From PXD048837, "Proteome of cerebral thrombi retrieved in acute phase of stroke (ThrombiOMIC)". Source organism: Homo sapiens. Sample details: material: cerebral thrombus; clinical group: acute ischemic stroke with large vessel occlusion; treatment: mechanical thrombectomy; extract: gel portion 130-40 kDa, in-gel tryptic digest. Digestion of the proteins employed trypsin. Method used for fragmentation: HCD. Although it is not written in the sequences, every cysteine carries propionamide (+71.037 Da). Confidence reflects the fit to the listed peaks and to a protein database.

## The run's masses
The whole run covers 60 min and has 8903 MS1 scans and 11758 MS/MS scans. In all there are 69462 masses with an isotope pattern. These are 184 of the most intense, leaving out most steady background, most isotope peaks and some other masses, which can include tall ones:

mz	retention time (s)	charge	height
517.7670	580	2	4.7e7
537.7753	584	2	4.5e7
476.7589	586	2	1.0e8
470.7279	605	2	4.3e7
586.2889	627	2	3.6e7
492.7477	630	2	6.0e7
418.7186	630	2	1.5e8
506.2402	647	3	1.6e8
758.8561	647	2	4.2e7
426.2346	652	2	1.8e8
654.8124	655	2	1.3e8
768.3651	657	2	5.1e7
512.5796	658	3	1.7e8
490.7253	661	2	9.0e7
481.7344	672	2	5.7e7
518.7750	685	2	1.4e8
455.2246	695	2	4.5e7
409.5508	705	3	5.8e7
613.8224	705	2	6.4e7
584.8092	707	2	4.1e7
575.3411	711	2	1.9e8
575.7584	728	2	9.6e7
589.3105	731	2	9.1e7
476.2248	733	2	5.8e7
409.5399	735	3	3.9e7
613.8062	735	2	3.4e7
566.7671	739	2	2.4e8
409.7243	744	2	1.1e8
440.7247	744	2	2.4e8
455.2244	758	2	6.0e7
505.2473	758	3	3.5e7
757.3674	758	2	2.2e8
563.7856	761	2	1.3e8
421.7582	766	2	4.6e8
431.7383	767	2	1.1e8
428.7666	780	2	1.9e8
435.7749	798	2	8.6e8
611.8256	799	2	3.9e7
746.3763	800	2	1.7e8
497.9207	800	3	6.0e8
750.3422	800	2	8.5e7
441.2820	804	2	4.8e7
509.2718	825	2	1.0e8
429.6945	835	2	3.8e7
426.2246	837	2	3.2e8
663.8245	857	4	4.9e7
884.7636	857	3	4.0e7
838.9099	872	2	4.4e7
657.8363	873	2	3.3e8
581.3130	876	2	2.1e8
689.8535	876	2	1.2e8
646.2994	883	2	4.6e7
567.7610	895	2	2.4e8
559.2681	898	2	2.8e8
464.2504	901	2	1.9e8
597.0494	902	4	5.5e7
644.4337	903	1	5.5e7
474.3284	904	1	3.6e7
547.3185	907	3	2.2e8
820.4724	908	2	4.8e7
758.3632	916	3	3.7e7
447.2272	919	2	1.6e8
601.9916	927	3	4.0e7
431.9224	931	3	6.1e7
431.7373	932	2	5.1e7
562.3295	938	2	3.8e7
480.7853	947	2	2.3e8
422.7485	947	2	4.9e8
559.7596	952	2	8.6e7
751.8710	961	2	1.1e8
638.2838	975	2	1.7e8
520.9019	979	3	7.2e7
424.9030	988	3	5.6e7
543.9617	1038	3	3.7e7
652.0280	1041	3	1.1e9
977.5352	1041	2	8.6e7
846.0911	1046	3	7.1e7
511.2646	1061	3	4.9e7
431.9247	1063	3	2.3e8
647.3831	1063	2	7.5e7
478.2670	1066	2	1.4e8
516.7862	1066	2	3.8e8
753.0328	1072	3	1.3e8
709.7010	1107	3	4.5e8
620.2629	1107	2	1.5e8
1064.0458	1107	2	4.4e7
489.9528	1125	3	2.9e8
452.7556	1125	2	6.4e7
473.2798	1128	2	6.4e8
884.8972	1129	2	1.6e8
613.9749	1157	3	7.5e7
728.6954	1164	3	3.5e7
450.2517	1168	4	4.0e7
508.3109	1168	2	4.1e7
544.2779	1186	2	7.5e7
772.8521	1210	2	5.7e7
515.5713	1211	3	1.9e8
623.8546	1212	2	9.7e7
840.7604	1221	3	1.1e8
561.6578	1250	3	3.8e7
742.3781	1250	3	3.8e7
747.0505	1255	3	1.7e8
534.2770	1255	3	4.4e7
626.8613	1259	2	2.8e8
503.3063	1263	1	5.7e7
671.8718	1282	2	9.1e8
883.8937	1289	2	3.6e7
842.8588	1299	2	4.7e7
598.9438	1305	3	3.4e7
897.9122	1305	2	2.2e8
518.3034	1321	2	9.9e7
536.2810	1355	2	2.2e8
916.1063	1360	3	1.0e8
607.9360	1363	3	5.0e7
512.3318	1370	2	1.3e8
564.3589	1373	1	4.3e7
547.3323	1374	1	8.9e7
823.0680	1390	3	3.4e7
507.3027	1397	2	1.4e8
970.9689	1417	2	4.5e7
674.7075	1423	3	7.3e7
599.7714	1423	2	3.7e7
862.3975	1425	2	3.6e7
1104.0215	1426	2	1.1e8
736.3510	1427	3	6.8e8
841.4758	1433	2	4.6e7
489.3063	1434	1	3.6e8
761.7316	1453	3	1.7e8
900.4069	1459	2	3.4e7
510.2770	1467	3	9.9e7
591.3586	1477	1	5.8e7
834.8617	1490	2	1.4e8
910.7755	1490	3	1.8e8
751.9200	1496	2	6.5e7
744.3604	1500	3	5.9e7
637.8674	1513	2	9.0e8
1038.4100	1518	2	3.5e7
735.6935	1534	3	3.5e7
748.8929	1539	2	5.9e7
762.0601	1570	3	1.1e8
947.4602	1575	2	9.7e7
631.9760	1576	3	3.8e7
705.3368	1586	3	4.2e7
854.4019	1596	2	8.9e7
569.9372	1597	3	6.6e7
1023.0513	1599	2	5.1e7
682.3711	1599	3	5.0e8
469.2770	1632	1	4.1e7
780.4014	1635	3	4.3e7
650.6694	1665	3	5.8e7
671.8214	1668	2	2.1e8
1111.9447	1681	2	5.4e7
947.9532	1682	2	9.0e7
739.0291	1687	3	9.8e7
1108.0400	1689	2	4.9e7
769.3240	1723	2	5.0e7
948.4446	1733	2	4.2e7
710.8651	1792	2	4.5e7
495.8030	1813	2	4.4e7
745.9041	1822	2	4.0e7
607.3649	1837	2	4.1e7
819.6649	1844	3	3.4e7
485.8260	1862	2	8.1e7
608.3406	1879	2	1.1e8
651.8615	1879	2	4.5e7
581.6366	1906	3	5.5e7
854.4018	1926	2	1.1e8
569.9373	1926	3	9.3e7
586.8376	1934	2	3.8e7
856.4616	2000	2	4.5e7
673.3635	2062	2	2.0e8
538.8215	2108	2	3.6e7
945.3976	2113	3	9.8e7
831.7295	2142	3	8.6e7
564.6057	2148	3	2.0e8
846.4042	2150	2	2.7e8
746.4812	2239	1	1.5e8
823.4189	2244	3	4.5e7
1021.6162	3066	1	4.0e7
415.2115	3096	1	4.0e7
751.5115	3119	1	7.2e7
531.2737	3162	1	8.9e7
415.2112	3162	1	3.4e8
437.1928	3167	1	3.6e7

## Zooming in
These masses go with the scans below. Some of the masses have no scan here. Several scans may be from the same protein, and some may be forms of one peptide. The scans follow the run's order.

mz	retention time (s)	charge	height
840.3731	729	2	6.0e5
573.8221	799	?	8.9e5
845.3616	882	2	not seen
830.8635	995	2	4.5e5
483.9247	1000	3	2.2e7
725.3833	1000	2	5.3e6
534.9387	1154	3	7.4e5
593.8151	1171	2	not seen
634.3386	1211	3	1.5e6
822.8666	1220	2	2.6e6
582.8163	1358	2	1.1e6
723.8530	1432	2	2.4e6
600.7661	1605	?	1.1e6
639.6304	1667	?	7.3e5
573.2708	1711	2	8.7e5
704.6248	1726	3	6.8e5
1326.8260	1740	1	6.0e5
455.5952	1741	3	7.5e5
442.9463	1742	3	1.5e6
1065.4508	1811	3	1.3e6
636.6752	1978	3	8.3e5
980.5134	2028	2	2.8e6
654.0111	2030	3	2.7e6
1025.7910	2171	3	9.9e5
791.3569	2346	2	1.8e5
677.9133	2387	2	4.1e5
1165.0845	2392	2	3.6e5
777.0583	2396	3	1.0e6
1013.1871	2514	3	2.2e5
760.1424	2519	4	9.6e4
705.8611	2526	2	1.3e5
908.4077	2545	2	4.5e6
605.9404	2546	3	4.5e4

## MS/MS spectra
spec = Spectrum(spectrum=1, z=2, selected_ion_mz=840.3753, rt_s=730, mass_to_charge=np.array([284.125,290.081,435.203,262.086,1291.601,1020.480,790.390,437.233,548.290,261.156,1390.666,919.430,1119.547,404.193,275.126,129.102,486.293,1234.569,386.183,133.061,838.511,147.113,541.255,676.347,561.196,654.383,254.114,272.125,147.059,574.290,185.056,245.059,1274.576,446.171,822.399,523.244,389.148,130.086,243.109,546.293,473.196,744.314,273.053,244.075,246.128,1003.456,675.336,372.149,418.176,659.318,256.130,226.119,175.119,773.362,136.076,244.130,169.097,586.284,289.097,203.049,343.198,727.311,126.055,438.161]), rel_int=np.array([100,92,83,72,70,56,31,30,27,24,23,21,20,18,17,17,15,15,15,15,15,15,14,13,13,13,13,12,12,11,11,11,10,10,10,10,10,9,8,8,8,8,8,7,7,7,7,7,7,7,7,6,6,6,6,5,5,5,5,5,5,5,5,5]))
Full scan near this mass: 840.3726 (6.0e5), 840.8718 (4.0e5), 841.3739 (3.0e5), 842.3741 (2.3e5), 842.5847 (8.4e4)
Peptide: DCVGDVTENQICNK, confident
Peak annotations:
m/z 129.102: y1-H2O
m/z 130.086: y1-NH3
m/z 147.113: y1
m/z 243.109: int(NQ)
m/z 244.130: y2-NH3
m/z 261.156: y2
m/z 262.086: a2
m/z 272.125: int(VGD)
m/z 289.097: int(CN)
m/z 290.081: b2
m/z 372.149: int(ENQ)
m/z 389.148: b3
m/z 418.176: y3-NH3
m/z 435.203: y3
m/z 446.171: b4
m/z 473.196: int(TENQ)
m/z 548.290: y4
m/z 561.196: b5
m/z 659.318: y5-NH3
m/z 676.347: y5
m/z 773.362: y6-NH3
m/z 790.390: y6
m/z 919.430: y7
m/z 1003.456: y8-NH3
m/z 1020.480: y8
m/z 1119.547: y9
m/z 1234.569: y10
m/z 1274.576: y11-NH3
m/z 1291.601: y11
m/z 1390.666: y12

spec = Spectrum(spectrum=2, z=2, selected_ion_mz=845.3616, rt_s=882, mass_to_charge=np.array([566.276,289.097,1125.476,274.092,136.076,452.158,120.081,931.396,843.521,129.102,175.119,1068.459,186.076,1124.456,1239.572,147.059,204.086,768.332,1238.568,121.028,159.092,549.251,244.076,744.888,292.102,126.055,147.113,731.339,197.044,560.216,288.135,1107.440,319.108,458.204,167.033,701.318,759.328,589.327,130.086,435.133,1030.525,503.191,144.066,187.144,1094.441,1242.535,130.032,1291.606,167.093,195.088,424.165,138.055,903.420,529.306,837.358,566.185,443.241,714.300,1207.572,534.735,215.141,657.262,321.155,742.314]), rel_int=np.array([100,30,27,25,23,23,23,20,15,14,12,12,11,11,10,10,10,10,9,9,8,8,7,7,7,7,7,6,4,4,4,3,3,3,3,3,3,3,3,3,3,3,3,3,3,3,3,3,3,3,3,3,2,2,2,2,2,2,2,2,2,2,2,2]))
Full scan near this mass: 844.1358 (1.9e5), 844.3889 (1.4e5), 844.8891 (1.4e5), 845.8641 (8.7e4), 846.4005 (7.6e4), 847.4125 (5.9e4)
Peptide: CNYLGHYSDPMYR, confident
Peak annotations:
m/z 136.076: immonium Y
m/z 147.059: a1
m/z 167.093: int(GH-CO)
m/z 175.119: y1
m/z 195.088: int(GH)
m/z 289.097: b2
m/z 321.155: y2-NH3
m/z 424.165: a3
m/z 435.133: b3-NH3
m/z 452.158: b3
m/z 503.191: int(HYSD)
m/z 534.735: y8++
m/z 549.251: y4-NH3
m/z 566.276: y4
m/z 701.318: y11++
m/z 759.328: b6
m/z 768.332: y6
m/z 931.396: y7
m/z 1068.459: y8
m/z 1107.440: b9-NH3
m/z 1124.456: b9
m/z 1125.476: y9
m/z 1238.568: y10
m/z 1239.572: y10 isotope

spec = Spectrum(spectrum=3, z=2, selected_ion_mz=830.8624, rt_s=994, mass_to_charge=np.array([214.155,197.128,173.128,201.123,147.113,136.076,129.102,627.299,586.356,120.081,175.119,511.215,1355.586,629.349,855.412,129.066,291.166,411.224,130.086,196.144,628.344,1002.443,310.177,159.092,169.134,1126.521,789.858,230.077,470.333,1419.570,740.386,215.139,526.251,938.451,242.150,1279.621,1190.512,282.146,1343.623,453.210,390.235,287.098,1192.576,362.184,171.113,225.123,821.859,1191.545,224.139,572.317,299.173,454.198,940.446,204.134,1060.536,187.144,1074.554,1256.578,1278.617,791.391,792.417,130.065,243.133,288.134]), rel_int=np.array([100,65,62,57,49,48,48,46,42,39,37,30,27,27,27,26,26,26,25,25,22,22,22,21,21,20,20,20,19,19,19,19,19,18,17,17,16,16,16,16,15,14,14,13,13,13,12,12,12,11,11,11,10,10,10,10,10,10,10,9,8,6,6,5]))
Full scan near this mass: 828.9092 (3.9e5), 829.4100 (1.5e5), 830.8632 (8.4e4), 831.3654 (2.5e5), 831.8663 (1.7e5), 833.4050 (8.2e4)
Peptide: QIGGDGMM[Oxidation]DITDTYK, fairly confident
Peak annotations:
m/z 129.102: y1-H2O
m/z 130.086: y1-NH3
m/z 136.076: immonium Y
m/z 147.113: y1
m/z 214.155: a2
m/z 224.139: b2-H2O
m/z 225.123: b2-NH3
m/z 230.077: int(GGD)
m/z 242.150: b2
m/z 282.146: b3-NH3
m/z 287.098: int(GGDG)
m/z 299.173: b3
m/z 310.177: y2
m/z 411.224: y3
m/z 453.210: b5-H2O
m/z 454.198: b5-NH3
m/z 511.215: b6-NH3
m/z 526.251: y4
m/z 627.299: y5
m/z 740.386: y6
m/z 821.859: prec-H2O++
m/z 855.412: y7
m/z 938.451: y8-CH4SO
m/z 1002.443: y8
m/z 1190.512: y10
m/z 1355.586: y13-CH4SO
m/z 1419.570: y13

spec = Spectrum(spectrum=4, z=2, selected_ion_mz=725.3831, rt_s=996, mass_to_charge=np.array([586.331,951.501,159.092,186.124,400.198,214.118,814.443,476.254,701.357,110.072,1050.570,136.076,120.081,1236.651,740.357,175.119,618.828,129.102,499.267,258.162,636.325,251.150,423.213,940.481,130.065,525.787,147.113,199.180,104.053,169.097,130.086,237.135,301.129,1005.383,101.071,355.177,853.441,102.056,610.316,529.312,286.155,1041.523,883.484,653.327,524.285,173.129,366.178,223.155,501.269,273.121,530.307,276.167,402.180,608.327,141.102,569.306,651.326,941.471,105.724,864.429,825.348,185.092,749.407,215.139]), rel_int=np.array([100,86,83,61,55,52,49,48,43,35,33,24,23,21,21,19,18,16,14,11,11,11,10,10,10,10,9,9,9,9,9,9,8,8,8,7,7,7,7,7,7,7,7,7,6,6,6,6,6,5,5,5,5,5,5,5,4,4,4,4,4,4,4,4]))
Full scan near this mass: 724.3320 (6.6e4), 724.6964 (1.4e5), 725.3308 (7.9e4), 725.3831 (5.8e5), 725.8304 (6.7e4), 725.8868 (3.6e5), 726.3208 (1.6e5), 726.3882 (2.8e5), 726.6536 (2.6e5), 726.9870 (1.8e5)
Peptide: NVWVHLDGPGVTR, confident
Peak annotations:
m/z 110.072: immonium H
m/z 159.092: immonium W
m/z 175.119: y1
m/z 186.124: a2
m/z 214.118: b2
m/z 223.155: int(HL-CO)
m/z 237.135: int(VH)
m/z 251.150: int(HL)
m/z 258.162: int(VW-CO)
m/z 276.167: y2
m/z 286.155: int(VW)
m/z 366.178: int(HLD)
m/z 400.198: b3
m/z 423.213: int(WVH)
m/z 476.254: y9++
m/z 499.267: b4
m/z 525.787: y10++
m/z 529.312: y5
m/z 569.306: y6-NH3
m/z 586.331: y6
m/z 608.327: a5
m/z 610.316: y11-NH3++
m/z 618.828: y11++
m/z 636.325: b5
m/z 701.357: y7
m/z 749.407: b6
m/z 814.443: y8
m/z 864.429: b7
m/z 951.501: y9
m/z 1050.570: y10
m/z 1236.651: y11

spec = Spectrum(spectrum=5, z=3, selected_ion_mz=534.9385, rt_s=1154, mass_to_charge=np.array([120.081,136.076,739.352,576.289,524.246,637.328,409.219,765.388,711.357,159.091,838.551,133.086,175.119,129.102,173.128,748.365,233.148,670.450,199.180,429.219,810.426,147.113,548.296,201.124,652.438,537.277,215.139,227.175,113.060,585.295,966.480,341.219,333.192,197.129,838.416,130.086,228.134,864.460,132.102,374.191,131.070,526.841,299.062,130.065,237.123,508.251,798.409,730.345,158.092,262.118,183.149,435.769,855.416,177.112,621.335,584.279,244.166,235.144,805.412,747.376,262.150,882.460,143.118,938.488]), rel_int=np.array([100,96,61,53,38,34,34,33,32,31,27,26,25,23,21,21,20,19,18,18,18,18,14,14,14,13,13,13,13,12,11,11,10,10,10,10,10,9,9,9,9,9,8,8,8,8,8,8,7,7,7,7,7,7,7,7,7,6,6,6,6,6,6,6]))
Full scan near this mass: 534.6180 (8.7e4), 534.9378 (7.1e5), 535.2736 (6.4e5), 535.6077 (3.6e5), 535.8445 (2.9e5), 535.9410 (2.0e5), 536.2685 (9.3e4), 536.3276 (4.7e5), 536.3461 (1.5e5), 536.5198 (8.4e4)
Peptide: RGQSFYVQIDFSR, confident
Peak annotations:
m/z 120.081: immonium F
m/z 136.076: immonium Y
m/z 158.092: y1-NH3
m/z 175.119: y1
m/z 228.134: int(VQ)
m/z 262.150: y2
m/z 341.219: int(VQI)
m/z 374.191: y6-H2O++
m/z 409.219: y3
m/z 429.219: b4
m/z 524.246: y4
m/z 548.296: a5
m/z 576.289: b5
m/z 637.328: y5
m/z 711.357: a6
m/z 739.352: b6
m/z 747.376: y6-H2O
m/z 748.365: y6-NH3
m/z 765.388: y6
m/z 810.426: a7
m/z 838.416: b7
m/z 864.460: y7
m/z 938.488: a8
m/z 966.480: b8

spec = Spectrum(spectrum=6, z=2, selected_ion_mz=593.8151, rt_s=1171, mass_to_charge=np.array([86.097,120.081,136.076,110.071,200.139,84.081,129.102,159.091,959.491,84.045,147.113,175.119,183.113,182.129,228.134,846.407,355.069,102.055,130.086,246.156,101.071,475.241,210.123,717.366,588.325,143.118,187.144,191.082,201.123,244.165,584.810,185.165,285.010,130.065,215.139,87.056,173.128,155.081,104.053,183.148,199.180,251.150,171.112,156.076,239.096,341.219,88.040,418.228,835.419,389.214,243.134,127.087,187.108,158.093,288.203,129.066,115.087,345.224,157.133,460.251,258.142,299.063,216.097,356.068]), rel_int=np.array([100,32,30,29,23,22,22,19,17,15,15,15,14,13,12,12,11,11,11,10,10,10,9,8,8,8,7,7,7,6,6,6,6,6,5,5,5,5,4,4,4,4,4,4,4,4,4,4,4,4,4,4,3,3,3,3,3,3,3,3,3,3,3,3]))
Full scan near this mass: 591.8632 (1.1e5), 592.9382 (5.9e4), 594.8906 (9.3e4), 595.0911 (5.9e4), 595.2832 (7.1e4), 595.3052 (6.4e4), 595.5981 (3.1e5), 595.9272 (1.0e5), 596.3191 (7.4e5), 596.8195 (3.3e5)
Peptide: QVIEELGGWR, confident
Peak annotations:
m/z 84.045: immonium E-H2O
m/z 86.097: immonium L/I
m/z 101.071: a1
m/z 102.055: immonium E
m/z 158.093: y1-NH3
m/z 159.091: immonium W
m/z 175.119: y1
m/z 200.139: a2
m/z 210.123: b2-H2O
m/z 228.134: b2
m/z 341.219: b3
m/z 475.241: y4
m/z 584.810: prec-H2O++
m/z 588.325: y5
m/z 717.366: y6
m/z 846.407: y7
m/z 959.491: y8

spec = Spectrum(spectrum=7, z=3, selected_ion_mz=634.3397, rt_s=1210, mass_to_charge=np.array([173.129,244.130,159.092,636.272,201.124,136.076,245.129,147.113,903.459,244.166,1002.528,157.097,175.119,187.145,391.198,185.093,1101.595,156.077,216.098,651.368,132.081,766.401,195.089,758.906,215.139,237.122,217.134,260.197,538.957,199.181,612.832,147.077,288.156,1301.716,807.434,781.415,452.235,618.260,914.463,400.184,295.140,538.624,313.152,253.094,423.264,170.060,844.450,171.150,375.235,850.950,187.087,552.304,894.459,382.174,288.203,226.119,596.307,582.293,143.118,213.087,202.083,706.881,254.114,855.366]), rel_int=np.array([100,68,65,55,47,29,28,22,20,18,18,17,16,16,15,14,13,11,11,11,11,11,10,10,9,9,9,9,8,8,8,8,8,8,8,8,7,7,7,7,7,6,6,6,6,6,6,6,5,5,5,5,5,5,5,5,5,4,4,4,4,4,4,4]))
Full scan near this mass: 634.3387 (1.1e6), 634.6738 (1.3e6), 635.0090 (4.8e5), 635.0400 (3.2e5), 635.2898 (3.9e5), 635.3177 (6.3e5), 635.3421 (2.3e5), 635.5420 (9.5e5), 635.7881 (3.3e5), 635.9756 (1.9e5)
Peptide: SLSPSQSLVVHDVEYLK, confident
Peak annotations:
m/z 136.076: immonium Y
m/z 147.113: y1
m/z 173.129: a2
m/z 201.124: b2
m/z 260.197: y2
m/z 288.156: b3
m/z 295.140: int(PSQ-H2O)
m/z 313.152: int(PSQ)
m/z 400.184: int(SPSQ)
m/z 423.264: y3
m/z 452.235: y7++
m/z 538.624: y14+++
m/z 538.957: y14+++ isotope
m/z 552.304: y4
m/z 582.293: b6-H2O
m/z 651.368: y5
m/z 706.881: y12-NH3++
m/z 758.906: y13++
m/z 766.401: y6
m/z 807.434: y14++
m/z 850.950: y15++
m/z 903.459: y7
m/z 1002.528: y8
m/z 1101.595: y9
m/z 1301.716: y11

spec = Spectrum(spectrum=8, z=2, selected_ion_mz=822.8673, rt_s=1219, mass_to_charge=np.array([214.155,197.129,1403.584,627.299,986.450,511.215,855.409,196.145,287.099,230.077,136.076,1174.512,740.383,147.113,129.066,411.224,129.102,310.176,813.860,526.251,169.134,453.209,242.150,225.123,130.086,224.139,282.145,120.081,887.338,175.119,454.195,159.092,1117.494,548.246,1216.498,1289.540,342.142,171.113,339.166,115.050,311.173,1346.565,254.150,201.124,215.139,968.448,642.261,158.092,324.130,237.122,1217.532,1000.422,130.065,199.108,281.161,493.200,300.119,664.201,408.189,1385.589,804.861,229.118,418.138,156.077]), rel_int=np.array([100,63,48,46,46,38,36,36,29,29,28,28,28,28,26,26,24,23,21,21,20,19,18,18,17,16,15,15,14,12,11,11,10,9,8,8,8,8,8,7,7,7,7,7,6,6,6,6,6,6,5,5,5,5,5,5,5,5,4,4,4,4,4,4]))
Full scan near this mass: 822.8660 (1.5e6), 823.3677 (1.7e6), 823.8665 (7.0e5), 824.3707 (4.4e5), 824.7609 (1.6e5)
Relative to scan 3, this peptide measures about 15.99 Da lighter. Recurring here: that scan's b2, y1, y2, y3, y4, y5, y6 and y7. Shifted by that mass: that scan's y8 to 986.450, y10 to 1174.512, y13 to 1403.584.
Peptide: QIGGDGMMDITDTYK, confident
Peak annotations:
m/z 115.050: int(GG)
m/z 129.102: y1-H2O
m/z 130.086: y1-NH3
m/z 136.076: immonium Y
m/z 147.113: y1
m/z 171.113: int(IG)
m/z 197.129: int(IT-H2O)
m/z 201.124: int(DI-CO)
m/z 214.155: a2
m/z 215.139: int(IT)
m/z 224.139: b2-H2O
m/z 225.123: b2-NH3
m/z 229.118: int(DI)
m/z 230.077: int(GGD)
m/z 242.150: b2
m/z 281.161: b3-H2O
m/z 282.145: b3-NH3
m/z 287.099: int(GGDG)
m/z 310.176: y2
m/z 339.166: b4-NH3
m/z 411.224: y3
m/z 453.209: b5-H2O
m/z 454.195: b5-NH3
m/z 511.215: b6-NH3
m/z 526.251: y4
m/z 627.299: y5
m/z 642.261: b7-NH3
m/z 740.383: y6
m/z 813.860: prec-H2O++
m/z 855.409: y7
m/z 887.338: b9-H2O
m/z 968.448: y8-H2O
m/z 986.450: y8
m/z 1000.422: b10-H2O
m/z 1117.494: y9
m/z 1174.512: y10
m/z 1216.498: b12-H2O
m/z 1289.540: y11
m/z 1346.565: y12
m/z 1403.584: y13

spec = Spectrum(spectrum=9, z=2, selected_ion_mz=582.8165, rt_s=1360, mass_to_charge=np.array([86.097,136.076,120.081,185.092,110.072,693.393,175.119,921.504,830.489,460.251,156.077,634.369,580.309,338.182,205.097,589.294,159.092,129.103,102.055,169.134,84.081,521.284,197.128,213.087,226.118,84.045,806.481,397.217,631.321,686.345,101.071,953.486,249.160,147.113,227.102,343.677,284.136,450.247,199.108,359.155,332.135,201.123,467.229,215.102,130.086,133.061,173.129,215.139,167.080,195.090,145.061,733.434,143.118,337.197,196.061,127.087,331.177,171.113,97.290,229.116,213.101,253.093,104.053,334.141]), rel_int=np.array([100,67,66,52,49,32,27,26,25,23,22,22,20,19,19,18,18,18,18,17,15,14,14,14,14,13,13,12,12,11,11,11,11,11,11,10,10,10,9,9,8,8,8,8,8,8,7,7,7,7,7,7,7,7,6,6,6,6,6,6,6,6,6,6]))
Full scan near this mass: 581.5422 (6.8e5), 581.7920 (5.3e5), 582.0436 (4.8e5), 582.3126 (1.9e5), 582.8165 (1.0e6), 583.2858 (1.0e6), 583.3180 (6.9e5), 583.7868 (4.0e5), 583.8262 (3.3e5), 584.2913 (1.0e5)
Peptide: GSVDILLEYR, confident
Peak annotations:
m/z 84.045: immonium E-H2O
m/z 86.097: immonium L/I
m/z 102.055: immonium E
m/z 136.076: immonium Y
m/z 145.061: b2
m/z 175.119: y1
m/z 226.118: b3-H2O
m/z 338.182: y2
m/z 359.155: b4
m/z 467.229: y3
m/z 580.309: y4
m/z 693.393: y5
m/z 806.481: y6
m/z 921.504: y7

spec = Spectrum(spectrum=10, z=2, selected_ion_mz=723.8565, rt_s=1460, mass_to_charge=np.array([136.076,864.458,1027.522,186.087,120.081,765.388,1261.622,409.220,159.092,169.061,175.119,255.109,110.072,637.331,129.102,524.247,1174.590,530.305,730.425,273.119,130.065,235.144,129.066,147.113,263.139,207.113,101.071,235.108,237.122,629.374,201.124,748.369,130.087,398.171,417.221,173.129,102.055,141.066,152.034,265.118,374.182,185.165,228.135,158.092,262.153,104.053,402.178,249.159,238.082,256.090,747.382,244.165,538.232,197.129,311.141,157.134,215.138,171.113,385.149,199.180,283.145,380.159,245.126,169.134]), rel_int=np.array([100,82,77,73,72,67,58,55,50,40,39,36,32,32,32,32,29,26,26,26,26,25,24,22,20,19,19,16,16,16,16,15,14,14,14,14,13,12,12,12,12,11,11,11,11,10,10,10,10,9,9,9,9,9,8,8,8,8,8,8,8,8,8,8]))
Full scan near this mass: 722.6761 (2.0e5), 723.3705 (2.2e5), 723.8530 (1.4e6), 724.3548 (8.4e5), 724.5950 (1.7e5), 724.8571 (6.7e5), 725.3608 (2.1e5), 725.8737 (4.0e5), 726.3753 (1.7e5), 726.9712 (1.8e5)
Relative to scan 5, this peptide measures about 156.10 Da lighter. The peaks in common include that scan's y1, y2, y3, y4, y5, y6 and y7. Moved by the same mass: that scan's b4 to 273.119 (b3 here).
Peptide: GQSFYVQIDFSR, confident
Peak annotations:
m/z 101.071: immonium Q
m/z 120.081: immonium F
m/z 136.076: immonium Y
m/z 158.092: a2
m/z 169.061: b2-NH3
m/z 175.119: y1
m/z 186.087: b2
m/z 207.113: int(SF-CO)
m/z 228.135: int(VQ)
m/z 235.108: int(SF)
m/z 235.144: int(YV-CO)
m/z 245.126: a3
m/z 255.109: b3-H2O
m/z 256.090: b3-NH3
m/z 262.153: y2
m/z 263.139: int(YV)
m/z 273.119: b3
m/z 283.145: int(FY-CO)
m/z 311.141: int(FY)
m/z 380.159: int(SFY-H2O)
m/z 398.171: int(SFY)
m/z 402.178: b4-H2O
m/z 409.220: y3
m/z 524.247: y4
m/z 637.331: y5
m/z 747.382: y6-H2O
m/z 748.369: y6-NH3
m/z 765.388: y6
m/z 864.458: y7
m/z 1027.522: y8
m/z 1174.590: y9
m/z 1261.622: y10

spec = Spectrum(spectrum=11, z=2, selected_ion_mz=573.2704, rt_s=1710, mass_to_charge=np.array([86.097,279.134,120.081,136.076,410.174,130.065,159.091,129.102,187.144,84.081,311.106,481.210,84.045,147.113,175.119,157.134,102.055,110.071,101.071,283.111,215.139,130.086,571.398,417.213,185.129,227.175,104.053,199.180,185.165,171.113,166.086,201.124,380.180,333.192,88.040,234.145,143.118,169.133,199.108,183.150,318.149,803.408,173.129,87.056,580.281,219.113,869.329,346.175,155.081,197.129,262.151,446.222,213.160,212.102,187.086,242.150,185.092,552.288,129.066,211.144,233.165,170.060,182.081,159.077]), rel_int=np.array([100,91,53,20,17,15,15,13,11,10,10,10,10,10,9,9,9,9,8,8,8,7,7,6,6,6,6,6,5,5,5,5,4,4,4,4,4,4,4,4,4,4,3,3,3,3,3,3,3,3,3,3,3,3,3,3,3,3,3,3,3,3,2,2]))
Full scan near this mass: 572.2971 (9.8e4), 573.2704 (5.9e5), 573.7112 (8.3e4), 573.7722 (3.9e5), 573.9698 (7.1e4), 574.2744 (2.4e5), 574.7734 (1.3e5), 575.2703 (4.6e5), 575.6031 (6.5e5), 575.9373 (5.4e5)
Peptide: M[Oxidation]YVAVWTPY, confident
Peak annotations:
m/z 104.053: immonium M
m/z 136.076: immonium Y
m/z 159.091: immonium W
m/z 182.081: y1
m/z 279.134: y2
m/z 283.111: a2
m/z 311.106: b2
m/z 346.175: b3-CH4SO
m/z 380.180: y3
m/z 410.174: b3
m/z 417.213: b4-CH4SO
m/z 481.210: b4
m/z 552.288: a5
m/z 580.281: b5
m/z 803.408: b7-CH4SO

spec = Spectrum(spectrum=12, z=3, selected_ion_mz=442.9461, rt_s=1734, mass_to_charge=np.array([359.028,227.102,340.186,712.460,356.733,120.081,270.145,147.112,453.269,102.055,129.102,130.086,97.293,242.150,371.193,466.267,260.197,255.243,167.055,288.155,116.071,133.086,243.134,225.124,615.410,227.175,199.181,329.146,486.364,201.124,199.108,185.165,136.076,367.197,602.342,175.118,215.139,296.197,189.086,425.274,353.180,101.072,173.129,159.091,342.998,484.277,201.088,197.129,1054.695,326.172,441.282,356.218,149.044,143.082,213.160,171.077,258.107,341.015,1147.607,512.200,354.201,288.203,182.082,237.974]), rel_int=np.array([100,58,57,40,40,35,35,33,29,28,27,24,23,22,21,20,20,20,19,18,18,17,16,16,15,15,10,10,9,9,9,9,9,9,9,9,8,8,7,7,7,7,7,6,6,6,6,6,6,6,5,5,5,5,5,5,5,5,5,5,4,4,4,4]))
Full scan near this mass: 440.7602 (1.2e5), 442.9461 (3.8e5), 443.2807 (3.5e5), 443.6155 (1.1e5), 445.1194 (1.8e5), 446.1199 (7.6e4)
Peptide: STVLTIPEIIIK, confident
Peak annotations:
m/z 102.055: immonium E
m/z 129.102: y1-H2O
m/z 130.086: y1-NH3
m/z 147.112: y1
m/z 171.077: b2-H2O
m/z 189.086: b2
m/z 260.197: y2
m/z 270.145: b3-H2O
m/z 288.155: b3
m/z 340.186: int(IPE)
m/z 356.218: int(EII)
m/z 356.733: y6++
m/z 425.274: int(LTIP)
m/z 453.269: int(IPEI)
m/z 484.277: b5-H2O
m/z 486.364: y4
m/z 615.410: y5
m/z 712.460: y6

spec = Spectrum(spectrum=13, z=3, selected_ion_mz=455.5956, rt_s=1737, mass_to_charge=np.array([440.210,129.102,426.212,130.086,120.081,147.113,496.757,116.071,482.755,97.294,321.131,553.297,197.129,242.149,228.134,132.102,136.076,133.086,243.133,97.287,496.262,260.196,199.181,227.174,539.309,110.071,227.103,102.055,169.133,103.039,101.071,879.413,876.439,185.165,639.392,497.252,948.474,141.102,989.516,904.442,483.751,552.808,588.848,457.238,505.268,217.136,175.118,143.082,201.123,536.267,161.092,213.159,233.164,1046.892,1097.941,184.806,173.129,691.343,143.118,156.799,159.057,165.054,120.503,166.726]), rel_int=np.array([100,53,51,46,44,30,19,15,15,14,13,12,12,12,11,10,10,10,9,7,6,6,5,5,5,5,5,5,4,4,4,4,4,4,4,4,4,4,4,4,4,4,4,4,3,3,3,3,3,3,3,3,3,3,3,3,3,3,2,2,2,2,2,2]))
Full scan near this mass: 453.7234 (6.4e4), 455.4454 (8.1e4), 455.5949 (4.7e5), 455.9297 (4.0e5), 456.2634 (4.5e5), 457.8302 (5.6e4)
Peptide: STVLTIPEIIIK plus a calcium ion in place of two protons (+37.947 Da), site not determined, doubtful; else TSGGSRFLWLLK, doubtful
The evidence is split between these peptides.
Peak annotations (top candidate):
m/z 129.102: y1-H2O
m/z 130.086: y1-NH3
m/z 147.113: y1
m/z 161.092: a2
m/z 260.196: y2
m/z 539.309: y9++
m/z 588.848: y10++
m/z 879.413: b8

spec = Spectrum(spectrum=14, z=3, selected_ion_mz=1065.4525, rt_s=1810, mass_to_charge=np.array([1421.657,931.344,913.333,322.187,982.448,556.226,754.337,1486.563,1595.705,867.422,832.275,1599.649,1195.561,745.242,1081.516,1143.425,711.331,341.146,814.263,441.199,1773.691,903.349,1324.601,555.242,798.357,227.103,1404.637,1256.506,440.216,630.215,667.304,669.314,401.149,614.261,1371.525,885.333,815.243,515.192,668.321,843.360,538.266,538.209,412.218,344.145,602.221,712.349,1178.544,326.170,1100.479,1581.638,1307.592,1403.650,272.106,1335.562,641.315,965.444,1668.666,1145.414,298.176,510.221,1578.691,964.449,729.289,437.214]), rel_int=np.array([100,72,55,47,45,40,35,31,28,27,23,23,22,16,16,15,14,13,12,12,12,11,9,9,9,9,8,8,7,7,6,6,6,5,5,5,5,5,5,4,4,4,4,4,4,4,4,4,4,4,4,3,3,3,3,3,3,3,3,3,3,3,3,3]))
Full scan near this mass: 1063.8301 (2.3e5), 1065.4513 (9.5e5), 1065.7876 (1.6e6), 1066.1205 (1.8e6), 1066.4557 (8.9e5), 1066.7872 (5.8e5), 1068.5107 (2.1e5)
Peptide: DDFDHDSVPDIDDICPENVDISETDFR, confident
Peak annotations:
m/z 227.103: int(PE)
m/z 272.106: int(CP)
m/z 322.187: y2
m/z 326.170: int(PDI)
m/z 341.146: int(PEN)
m/z 344.145: int(DID)
m/z 401.149: int(CPE)
m/z 437.214: y3
m/z 440.216: int(PENV)
m/z 441.199: int(PDID)
m/z 515.192: int(DFDH)
m/z 538.266: y4
m/z 555.242: int(PENVD)
m/z 556.226: int(PDIDD)
m/z 602.221: a5
m/z 630.215: b5
m/z 667.304: y5
m/z 668.321: int(PENVDI)
m/z 669.314: int(PDIDDI)
m/z 711.331: y12++
m/z 745.242: b6
m/z 754.337: y6
m/z 798.357: y13++
m/z 814.263: b7-H2O
m/z 832.275: b7
m/z 867.422: y7
m/z 903.349: a8
m/z 913.333: b8-H2O
m/z 931.344: b8
m/z 982.448: y8
m/z 1081.516: y9
m/z 1143.425: b10
m/z 1178.544: y10-NH3
m/z 1195.561: y10
m/z 1256.506: b11
m/z 1324.601: y11
m/z 1371.525: b12
m/z 1403.650: y12-H2O
m/z 1404.637: y12-NH3
m/z 1421.657: y12
m/z 1486.563: b13
m/z 1581.638: b14-H2O
m/z 1595.705: y13
m/z 1599.649: b14
m/z 1773.691: b15

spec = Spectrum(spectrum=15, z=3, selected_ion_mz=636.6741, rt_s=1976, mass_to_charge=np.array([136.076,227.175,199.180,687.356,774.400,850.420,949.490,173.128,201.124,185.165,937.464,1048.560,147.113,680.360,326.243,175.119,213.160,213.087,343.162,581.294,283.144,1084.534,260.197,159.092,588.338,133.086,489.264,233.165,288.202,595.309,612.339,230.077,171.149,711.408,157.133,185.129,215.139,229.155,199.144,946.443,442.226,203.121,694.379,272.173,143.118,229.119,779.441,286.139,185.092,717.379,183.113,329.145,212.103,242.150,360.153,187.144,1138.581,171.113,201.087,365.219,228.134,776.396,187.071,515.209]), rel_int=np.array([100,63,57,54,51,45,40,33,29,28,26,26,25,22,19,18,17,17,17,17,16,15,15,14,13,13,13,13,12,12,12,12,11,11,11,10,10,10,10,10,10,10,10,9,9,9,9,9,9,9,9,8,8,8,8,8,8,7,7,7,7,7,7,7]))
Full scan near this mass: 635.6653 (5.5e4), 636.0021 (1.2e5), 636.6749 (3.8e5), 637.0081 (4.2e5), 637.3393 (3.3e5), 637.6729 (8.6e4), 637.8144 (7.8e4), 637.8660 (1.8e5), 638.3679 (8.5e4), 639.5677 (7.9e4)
Peptide: VLNDIGVIFYGEVNDIK, confident
Peak annotations:
m/z 136.076: immonium Y
m/z 147.113: y1
m/z 185.165: a2
m/z 213.160: b2
m/z 260.197: y2
m/z 286.139: int(DIG)
m/z 329.145: int(VND)
m/z 343.162: int(LND)
m/z 442.226: b4
m/z 489.264: y4
m/z 588.338: y5
m/z 595.309: b6-NH3
m/z 612.339: b6
m/z 694.379: b7-NH3
m/z 711.408: b7
m/z 717.379: y6
m/z 774.400: y7
m/z 937.464: y8
m/z 1084.534: y9

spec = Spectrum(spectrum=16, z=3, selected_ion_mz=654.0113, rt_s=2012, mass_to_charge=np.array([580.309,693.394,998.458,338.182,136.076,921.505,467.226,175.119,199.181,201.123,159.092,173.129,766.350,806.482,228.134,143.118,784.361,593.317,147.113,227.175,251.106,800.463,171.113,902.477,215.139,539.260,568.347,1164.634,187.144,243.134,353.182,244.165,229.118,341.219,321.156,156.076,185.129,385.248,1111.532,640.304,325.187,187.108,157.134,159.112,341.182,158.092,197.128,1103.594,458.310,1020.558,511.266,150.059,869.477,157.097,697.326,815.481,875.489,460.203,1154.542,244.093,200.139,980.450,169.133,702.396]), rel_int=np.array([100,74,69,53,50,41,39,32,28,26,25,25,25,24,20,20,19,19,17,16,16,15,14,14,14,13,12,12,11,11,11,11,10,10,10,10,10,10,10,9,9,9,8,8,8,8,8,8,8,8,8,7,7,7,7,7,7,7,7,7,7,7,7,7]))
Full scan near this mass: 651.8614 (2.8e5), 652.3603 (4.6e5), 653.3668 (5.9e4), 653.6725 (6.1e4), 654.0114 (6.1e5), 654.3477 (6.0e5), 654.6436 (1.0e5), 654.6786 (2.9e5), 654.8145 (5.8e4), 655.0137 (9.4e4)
Compared with scan 9, this peptide measures about 795.39 Da heavier. Recurring here: scan 9's y1, y2, y3, y4, y5, y6 and y7. Moved by the same mass: scan 9's b4 to 1154.542 (b12 here).
Peptide: GVPPSAWTGSVDILLEYR, confident
Peak annotations:
m/z 136.076: immonium Y
m/z 157.097: b2
m/z 158.092: y1-NH3
m/z 159.092: immonium W
m/z 159.112: int(SV-CO)
m/z 169.133: int(VP-CO)
m/z 175.119: y1
m/z 187.108: int(SV)
m/z 197.128: int(VP)
m/z 199.181: int(IL-CO)
m/z 201.123: int(DI-CO)
m/z 215.139: int(LE-CO)
m/z 227.175: int(IL)
m/z 229.118: int(DI)
m/z 243.134: int(LE)
m/z 321.156: y2-NH3
m/z 338.182: y2
m/z 353.182: int(PPSA)
m/z 467.226: y3
m/z 539.260: int(PPSAW)
m/z 580.309: y4
m/z 693.394: y5
m/z 806.482: y6
m/z 902.477: y16++
m/z 921.505: y7
m/z 1154.542: b12
m/z 1164.634: y10

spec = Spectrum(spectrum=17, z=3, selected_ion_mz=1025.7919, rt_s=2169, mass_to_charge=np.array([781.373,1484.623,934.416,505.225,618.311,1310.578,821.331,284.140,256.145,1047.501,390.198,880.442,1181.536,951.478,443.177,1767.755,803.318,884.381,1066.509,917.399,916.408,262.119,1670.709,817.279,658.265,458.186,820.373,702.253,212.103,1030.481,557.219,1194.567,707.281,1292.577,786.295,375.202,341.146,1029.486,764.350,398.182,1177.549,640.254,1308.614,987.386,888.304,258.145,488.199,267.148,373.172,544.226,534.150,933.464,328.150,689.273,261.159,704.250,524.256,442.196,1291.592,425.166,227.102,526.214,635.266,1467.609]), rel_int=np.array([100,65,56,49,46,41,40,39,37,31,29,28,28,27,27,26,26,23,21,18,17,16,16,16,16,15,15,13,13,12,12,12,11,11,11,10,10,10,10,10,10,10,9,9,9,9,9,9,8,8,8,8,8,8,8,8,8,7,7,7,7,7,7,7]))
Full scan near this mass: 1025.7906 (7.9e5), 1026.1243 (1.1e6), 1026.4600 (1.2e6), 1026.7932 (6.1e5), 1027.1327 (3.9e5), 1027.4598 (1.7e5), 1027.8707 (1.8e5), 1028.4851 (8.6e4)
Peptide: NPETDTYILFNPWCEDDAVYLDNEK, confident
Peak annotations:
m/z 212.103: b2
m/z 227.102: int(PE)
m/z 256.145: int(PW-CO)
m/z 258.145: y2-H2O
m/z 261.159: int(LF)
m/z 262.119: int(FN)
m/z 284.140: int(PW)
m/z 328.150: int(PET)
m/z 341.146: b3
m/z 373.172: y3-NH3
m/z 375.202: int(LFN)
m/z 390.198: y3
m/z 398.182: int(NPW)
m/z 425.166: b4-NH3
m/z 442.196: b4
m/z 443.177: int(PETD)
m/z 458.186: int(PWC)
m/z 488.199: y4-NH3
m/z 505.225: y4
m/z 534.150: int(CEDD)
m/z 544.226: int(PETDT)
m/z 557.219: b5
m/z 618.311: y5
m/z 640.254: b6-H2O
m/z 658.265: b6
m/z 702.253: int(PWCED)
m/z 764.350: y6-NH3
m/z 781.373: y6
m/z 803.318: b7-H2O
m/z 817.279: int(PWCEDD)
m/z 821.331: b7
m/z 880.442: y7
m/z 884.381: y14++
m/z 916.408: b8-H2O
m/z 933.464: y8-H2O
m/z 934.416: b8
m/z 951.478: y8
m/z 1029.486: b9-H2O
m/z 1030.481: b9-NH3
m/z 1047.501: b9
m/z 1066.509: y9
m/z 1177.549: b10-NH3
m/z 1181.536: y10
m/z 1194.567: b10
m/z 1291.592: b11-NH3
m/z 1292.577: y11-H2O
m/z 1308.614: b11
m/z 1310.578: y11
m/z 1484.623: y12
m/z 1670.709: y13
m/z 1767.755: y14

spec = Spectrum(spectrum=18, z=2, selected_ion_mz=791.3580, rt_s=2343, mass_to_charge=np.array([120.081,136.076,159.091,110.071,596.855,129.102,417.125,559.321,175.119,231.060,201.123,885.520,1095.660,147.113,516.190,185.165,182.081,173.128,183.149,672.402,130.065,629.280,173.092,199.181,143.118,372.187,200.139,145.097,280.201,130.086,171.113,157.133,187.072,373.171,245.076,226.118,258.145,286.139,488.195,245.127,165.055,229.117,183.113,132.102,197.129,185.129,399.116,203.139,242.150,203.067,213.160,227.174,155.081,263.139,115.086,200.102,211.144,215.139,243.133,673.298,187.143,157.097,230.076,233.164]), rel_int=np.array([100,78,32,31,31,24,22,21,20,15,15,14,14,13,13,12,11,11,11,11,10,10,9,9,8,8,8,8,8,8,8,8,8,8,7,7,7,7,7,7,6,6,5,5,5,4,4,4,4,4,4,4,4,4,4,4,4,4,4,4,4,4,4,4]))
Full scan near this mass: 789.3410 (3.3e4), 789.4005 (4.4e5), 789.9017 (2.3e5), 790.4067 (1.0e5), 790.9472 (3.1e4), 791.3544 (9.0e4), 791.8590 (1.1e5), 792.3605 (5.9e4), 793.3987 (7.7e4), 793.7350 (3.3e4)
Peptide: DDEGVLVGSWDNIY, leaning
Peak annotations:
m/z 136.076: immonium Y
m/z 159.091: immonium W
m/z 182.081: y1
m/z 203.067: a2
m/z 231.060: b2
m/z 286.139: int(EGV)
m/z 399.116: b4-H2O
m/z 417.125: b4
m/z 488.195: a5
m/z 516.190: b5
m/z 629.280: b6

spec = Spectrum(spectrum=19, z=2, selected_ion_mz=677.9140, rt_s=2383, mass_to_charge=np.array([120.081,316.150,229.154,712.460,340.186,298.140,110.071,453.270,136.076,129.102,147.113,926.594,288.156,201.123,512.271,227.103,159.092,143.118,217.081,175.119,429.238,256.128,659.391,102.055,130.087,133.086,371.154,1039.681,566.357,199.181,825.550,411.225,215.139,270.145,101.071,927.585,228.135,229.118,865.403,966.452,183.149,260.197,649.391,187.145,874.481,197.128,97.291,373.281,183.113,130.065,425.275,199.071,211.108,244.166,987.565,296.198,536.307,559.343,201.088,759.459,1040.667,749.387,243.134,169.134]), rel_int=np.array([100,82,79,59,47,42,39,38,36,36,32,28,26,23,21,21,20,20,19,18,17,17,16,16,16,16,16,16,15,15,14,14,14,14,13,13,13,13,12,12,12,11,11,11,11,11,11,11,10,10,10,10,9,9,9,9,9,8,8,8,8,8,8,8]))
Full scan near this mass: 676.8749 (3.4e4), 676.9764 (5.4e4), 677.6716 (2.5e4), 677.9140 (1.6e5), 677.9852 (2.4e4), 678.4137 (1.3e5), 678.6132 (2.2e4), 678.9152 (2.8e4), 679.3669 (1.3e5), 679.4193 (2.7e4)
Peptide: S[Formyl]TVLTIPEIIIK, tentative; else [Formyl]-STVLTIPEIIIK, doubtful; else ST[Formyl]VLTIPEIIIK, doubtful
The site of the modification is ambiguous.
Peak annotations (top candidate):
m/z 102.055: immonium E
m/z 129.102: y1-H2O
m/z 130.087: y1-NH3
m/z 147.113: y1
m/z 199.071: b2-H2O
m/z 217.081: b2
m/z 260.197: y2
m/z 288.156: a3
m/z 298.140: b3-H2O
m/z 316.150: b3
m/z 340.186: int(IPE)
m/z 373.281: y3
m/z 411.225: b4-H2O
m/z 425.275: int(LTIP)
m/z 429.238: b4
m/z 453.270: int(IPEI)
m/z 512.271: b5-H2O
m/z 566.357: int(PEIII)
m/z 712.460: y6
m/z 825.550: y7
m/z 926.594: y8
m/z 1039.681: y9

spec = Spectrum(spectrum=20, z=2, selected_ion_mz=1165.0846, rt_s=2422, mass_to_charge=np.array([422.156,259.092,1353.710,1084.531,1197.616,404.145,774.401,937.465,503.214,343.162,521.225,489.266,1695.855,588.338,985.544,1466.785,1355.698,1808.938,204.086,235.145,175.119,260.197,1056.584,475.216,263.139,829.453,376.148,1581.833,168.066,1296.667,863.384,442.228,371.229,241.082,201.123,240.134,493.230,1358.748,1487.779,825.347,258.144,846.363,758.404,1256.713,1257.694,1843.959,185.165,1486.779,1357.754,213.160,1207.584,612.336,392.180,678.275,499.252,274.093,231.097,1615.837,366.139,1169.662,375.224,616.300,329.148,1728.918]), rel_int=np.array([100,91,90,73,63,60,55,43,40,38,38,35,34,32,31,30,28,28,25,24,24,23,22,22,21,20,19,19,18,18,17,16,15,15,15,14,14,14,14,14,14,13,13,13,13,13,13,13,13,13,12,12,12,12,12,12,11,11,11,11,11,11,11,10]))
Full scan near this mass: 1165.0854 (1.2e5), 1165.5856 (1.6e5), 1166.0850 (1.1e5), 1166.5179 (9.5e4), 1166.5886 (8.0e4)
Relative to scan 15, this peptide measures about 421.15 Da heavier. The peaks in common include scan 15's y2, y4, y5, y7, y8 and y9. Shifted by that mass: scan 15's b4 to 863.384 (b7 here).
Peptide: EEYVLNDIGVIFYGEVNDIK, confident
Peak annotations:
m/z 185.165: int(VL-CO)
m/z 213.160: int(VL)
m/z 231.097: a2
m/z 235.145: int(YV-CO)
m/z 241.082: b2-H2O
m/z 259.092: b2
m/z 260.197: y2
m/z 263.139: int(YV)
m/z 329.148: int(VND)
m/z 343.162: int(LND)
m/z 375.224: y3
m/z 392.180: int(EYV)
m/z 404.145: b3-H2O
m/z 422.156: b3
m/z 442.228: int(VLND)
m/z 489.266: y4
m/z 493.230: a4
m/z 503.214: b4-H2O
m/z 521.225: b4
m/z 588.338: y5
m/z 616.300: b5-H2O
m/z 774.401: y7
m/z 846.363: b7-NH3
m/z 863.384: b7
m/z 937.465: y8
m/z 1084.531: y9
m/z 1197.616: y10
m/z 1296.667: y11
m/z 1353.710: y12
m/z 1466.785: y13
m/z 1581.833: y14
m/z 1695.855: y15
m/z 1808.938: y16

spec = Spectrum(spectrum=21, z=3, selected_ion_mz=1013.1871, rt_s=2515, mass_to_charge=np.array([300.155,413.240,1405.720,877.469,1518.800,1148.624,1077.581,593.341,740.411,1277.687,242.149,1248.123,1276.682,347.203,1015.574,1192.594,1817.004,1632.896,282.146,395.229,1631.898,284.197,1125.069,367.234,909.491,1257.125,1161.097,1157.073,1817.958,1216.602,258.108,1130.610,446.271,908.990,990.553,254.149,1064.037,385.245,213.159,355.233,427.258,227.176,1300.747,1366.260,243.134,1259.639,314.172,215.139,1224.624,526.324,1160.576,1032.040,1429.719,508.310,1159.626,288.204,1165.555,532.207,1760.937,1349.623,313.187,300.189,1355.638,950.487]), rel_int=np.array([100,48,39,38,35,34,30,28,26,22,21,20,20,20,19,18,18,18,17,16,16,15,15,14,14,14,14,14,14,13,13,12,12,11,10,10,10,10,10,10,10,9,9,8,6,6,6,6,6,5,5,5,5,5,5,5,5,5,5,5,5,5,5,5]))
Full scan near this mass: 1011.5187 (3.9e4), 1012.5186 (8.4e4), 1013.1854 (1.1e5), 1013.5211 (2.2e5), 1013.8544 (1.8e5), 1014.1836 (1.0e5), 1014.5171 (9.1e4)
Peptide: EAVLIQAGEYM[Oxidation]GQLLEQASLHFFVTAR, confident
Peak annotations:
m/z 213.159: int(VL)
m/z 215.139: int(LE-CO)
m/z 227.176: int(LI)
m/z 242.149: int(IQ)
m/z 243.134: int(LE)
m/z 258.108: int(EQ)
m/z 282.146: b3-H2O
m/z 284.197: int(AVL)
m/z 300.155: b3
m/z 313.187: int(IQA)
m/z 347.203: y3
m/z 355.233: int(LIQ)
m/z 385.245: a4
m/z 395.229: b4-H2O
m/z 413.240: b4
m/z 446.271: y4
m/z 508.310: b5-H2O
m/z 526.324: b5
m/z 593.341: y5
m/z 740.411: y6
m/z 877.469: y7
m/z 908.990: y16++
m/z 909.491: y16++ isotope
m/z 990.553: y8
m/z 1032.040: y18-CH4SO++
m/z 1064.037: y18++
m/z 1077.581: y9
m/z 1125.069: y20-CH4SO++
m/z 1130.610: y10-H2O
m/z 1148.624: y10
m/z 1157.073: y20++
m/z 1192.594: y21++
m/z 1276.682: y11
m/z 1277.687: y11 isotope
m/z 1405.720: y12
m/z 1518.800: y13
m/z 1631.898: y14
m/z 1632.896: y14 isotope

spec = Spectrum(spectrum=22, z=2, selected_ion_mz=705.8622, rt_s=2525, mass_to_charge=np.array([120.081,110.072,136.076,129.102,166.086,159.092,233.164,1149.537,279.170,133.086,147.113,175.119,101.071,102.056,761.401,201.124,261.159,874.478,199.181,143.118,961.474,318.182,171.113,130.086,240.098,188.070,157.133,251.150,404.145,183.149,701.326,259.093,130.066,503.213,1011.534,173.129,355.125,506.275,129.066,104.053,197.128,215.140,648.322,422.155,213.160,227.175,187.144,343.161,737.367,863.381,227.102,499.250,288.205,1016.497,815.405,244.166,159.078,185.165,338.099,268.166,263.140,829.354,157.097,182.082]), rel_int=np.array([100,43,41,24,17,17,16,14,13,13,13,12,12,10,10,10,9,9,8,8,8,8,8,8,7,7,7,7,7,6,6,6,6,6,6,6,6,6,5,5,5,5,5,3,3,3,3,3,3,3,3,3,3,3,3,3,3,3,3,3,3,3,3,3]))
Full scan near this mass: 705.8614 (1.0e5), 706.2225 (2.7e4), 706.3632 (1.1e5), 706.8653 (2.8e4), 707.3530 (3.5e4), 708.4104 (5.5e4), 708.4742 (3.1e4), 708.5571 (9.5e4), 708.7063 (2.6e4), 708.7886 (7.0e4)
Relative to scan 20, this peptide measures about 918.44 Da lighter. The peaks in common include that scan's b2, b3 and b7. Moved by the same mass: that scan's y9 to 166.086 (y1 here), y10 to 279.170 (y2 here).
Peptide: EEYVLNDIGVIF, leaning
Peak annotations:
m/z 102.056: a1
m/z 120.081: immonium F
m/z 136.076: immonium Y
m/z 166.086: y1
m/z 259.093: b2
m/z 261.159: y2-H2O
m/z 279.170: y2
m/z 343.161: int(LND)
m/z 404.145: b3-H2O
m/z 422.155: b3
m/z 503.213: b4-H2O
m/z 863.381: b7

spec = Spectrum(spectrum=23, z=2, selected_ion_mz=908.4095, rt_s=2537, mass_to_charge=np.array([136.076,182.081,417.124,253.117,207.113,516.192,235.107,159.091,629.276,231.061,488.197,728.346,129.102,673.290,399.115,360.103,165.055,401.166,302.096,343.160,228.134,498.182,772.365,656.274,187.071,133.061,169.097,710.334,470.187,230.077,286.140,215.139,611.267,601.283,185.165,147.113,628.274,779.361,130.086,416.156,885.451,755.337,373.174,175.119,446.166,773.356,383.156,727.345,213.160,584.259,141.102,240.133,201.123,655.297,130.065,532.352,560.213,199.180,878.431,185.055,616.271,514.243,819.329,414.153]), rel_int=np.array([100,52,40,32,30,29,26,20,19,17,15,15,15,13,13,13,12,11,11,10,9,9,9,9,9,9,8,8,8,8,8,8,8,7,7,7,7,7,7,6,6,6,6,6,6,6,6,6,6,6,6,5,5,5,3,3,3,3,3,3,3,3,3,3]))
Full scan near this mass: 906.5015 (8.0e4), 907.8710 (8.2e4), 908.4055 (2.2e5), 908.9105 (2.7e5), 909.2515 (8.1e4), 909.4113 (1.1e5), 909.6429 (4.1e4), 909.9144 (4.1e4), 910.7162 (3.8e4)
Peptide: DDEGVLVGSWDNIYAY, confident
Peak annotations:
m/z 136.076: immonium Y
m/z 159.091: immonium W
m/z 182.081: y1
m/z 185.165: int(VL-CO)
m/z 187.071: int(EG)
m/z 213.160: int(VL)
m/z 228.134: int(NI)
m/z 230.077: int(DN)
m/z 231.061: b2
m/z 235.107: y2-H2O
m/z 253.117: y2
m/z 286.140: int(EGV)
m/z 302.096: int(DEG)
m/z 343.160: int(DNI)
m/z 360.103: b3
m/z 399.115: b4-H2O
m/z 401.166: int(DEGV)
m/z 416.156: int(WDN)
m/z 417.124: b4
m/z 446.166: int(GSWD)
m/z 488.197: a5
m/z 498.182: b5-H2O
m/z 516.192: b5
m/z 601.283: a6
m/z 611.267: b6-H2O
m/z 629.276: b6
m/z 710.334: b7-H2O
m/z 728.346: b7

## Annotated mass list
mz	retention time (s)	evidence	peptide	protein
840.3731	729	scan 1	DCVGDVTENQICNK	THBS1
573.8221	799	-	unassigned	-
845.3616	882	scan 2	CNYLGHYSDPMYR	THBS1
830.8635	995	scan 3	QIGGDGMM[Oxidation]DITDTYK	F13A1
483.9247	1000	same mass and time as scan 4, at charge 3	NVWVHLDGPGVTR	F13A1
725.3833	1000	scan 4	NVWVHLDGPGVTR	F13A1
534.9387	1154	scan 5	RGQSFYVQIDFSR	F13A1
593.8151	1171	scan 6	QVIEELGGWR	KEL
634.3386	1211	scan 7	SLSPSQSLVVHDVEYLK	KEL
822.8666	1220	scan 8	QIGGDGMMDITDTYK	F13A1
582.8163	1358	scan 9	GSVDILLEYR	F13A1
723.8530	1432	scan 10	GQSFYVQIDFSR	F13A1
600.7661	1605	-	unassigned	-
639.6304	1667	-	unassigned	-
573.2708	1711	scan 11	M[Oxidation]YVAVWTPY	F13A1
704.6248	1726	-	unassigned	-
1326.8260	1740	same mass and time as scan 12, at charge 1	STVLTIPEIIIK	F13A1
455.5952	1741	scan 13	STVLTIPEIIIK with a calcium ion in place of two protons (+37.947 Da); the site is not settled (only a guess)	F13A1, if the peptide is right
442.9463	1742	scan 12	STVLTIPEIIIK	F13A1
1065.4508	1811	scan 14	DDFDHDSVPDIDDICPENVDISETDFR	THBS1
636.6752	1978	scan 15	VLNDIGVIFYGEVNDIK	F13A1
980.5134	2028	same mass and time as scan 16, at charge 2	GVPPSAWTGSVDILLEYR	F13A1
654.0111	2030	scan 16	GVPPSAWTGSVDILLEYR	F13A1
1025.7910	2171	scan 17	NPETDTYILFNPWCEDDAVYLDNEK	F13A1
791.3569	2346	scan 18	DDEGVLVGSWDNIY (uncertain)	F13A1, if the peptide is right
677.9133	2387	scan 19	S[Formyl]TVLTIPEIIIK (site uncertain)	F13A1
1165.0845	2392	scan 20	EEYVLNDIGVIFYGEVNDIK	F13A1
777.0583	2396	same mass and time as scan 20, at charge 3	EEYVLNDIGVIFYGEVNDIK	F13A1
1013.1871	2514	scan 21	EAVLIQAGEYM[Oxidation]GQLLEQASLHFFVTAR	F13A1
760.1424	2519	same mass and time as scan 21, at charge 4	EAVLIQAGEYM[Oxidation]GQLLEQASLHFFVTAR	F13A1
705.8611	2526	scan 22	EEYVLNDIGVIF (uncertain)	F13A1, if the peptide is right
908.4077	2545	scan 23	DDEGVLVGSWDNIYAY	F13A1
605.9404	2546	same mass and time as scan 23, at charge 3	DDEGVLVGSWDNIYAY	F13A1

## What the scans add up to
- Scans 1, 2 and 14: 3 peptides of Thrombospondin-1 (THBS1, P07996). These scans cover residues 530-543, 663-675 and 932-958 of its 1170 residues.
- Scans 3, 4, 5, 8, 9, 10, 11, 12, 15, 16, 17, 19, 20, 21 and 23: 13 peptides of Coagulation factor XIII A chain (F13A1, P00488). These scans cover residues 79-91, 160-168, 176-200, 203-222, 271-304, 469-483, 586-612, 625-636 and 663-675 of its 732 residues. Scans 13, 18 and 22 may belong here too.
- Scans 6 and 7: 2 peptides of Kell blood group glycoprotein (KEL, P23276). These scans cover residues 171-180 and 328-344 of its 732 residues.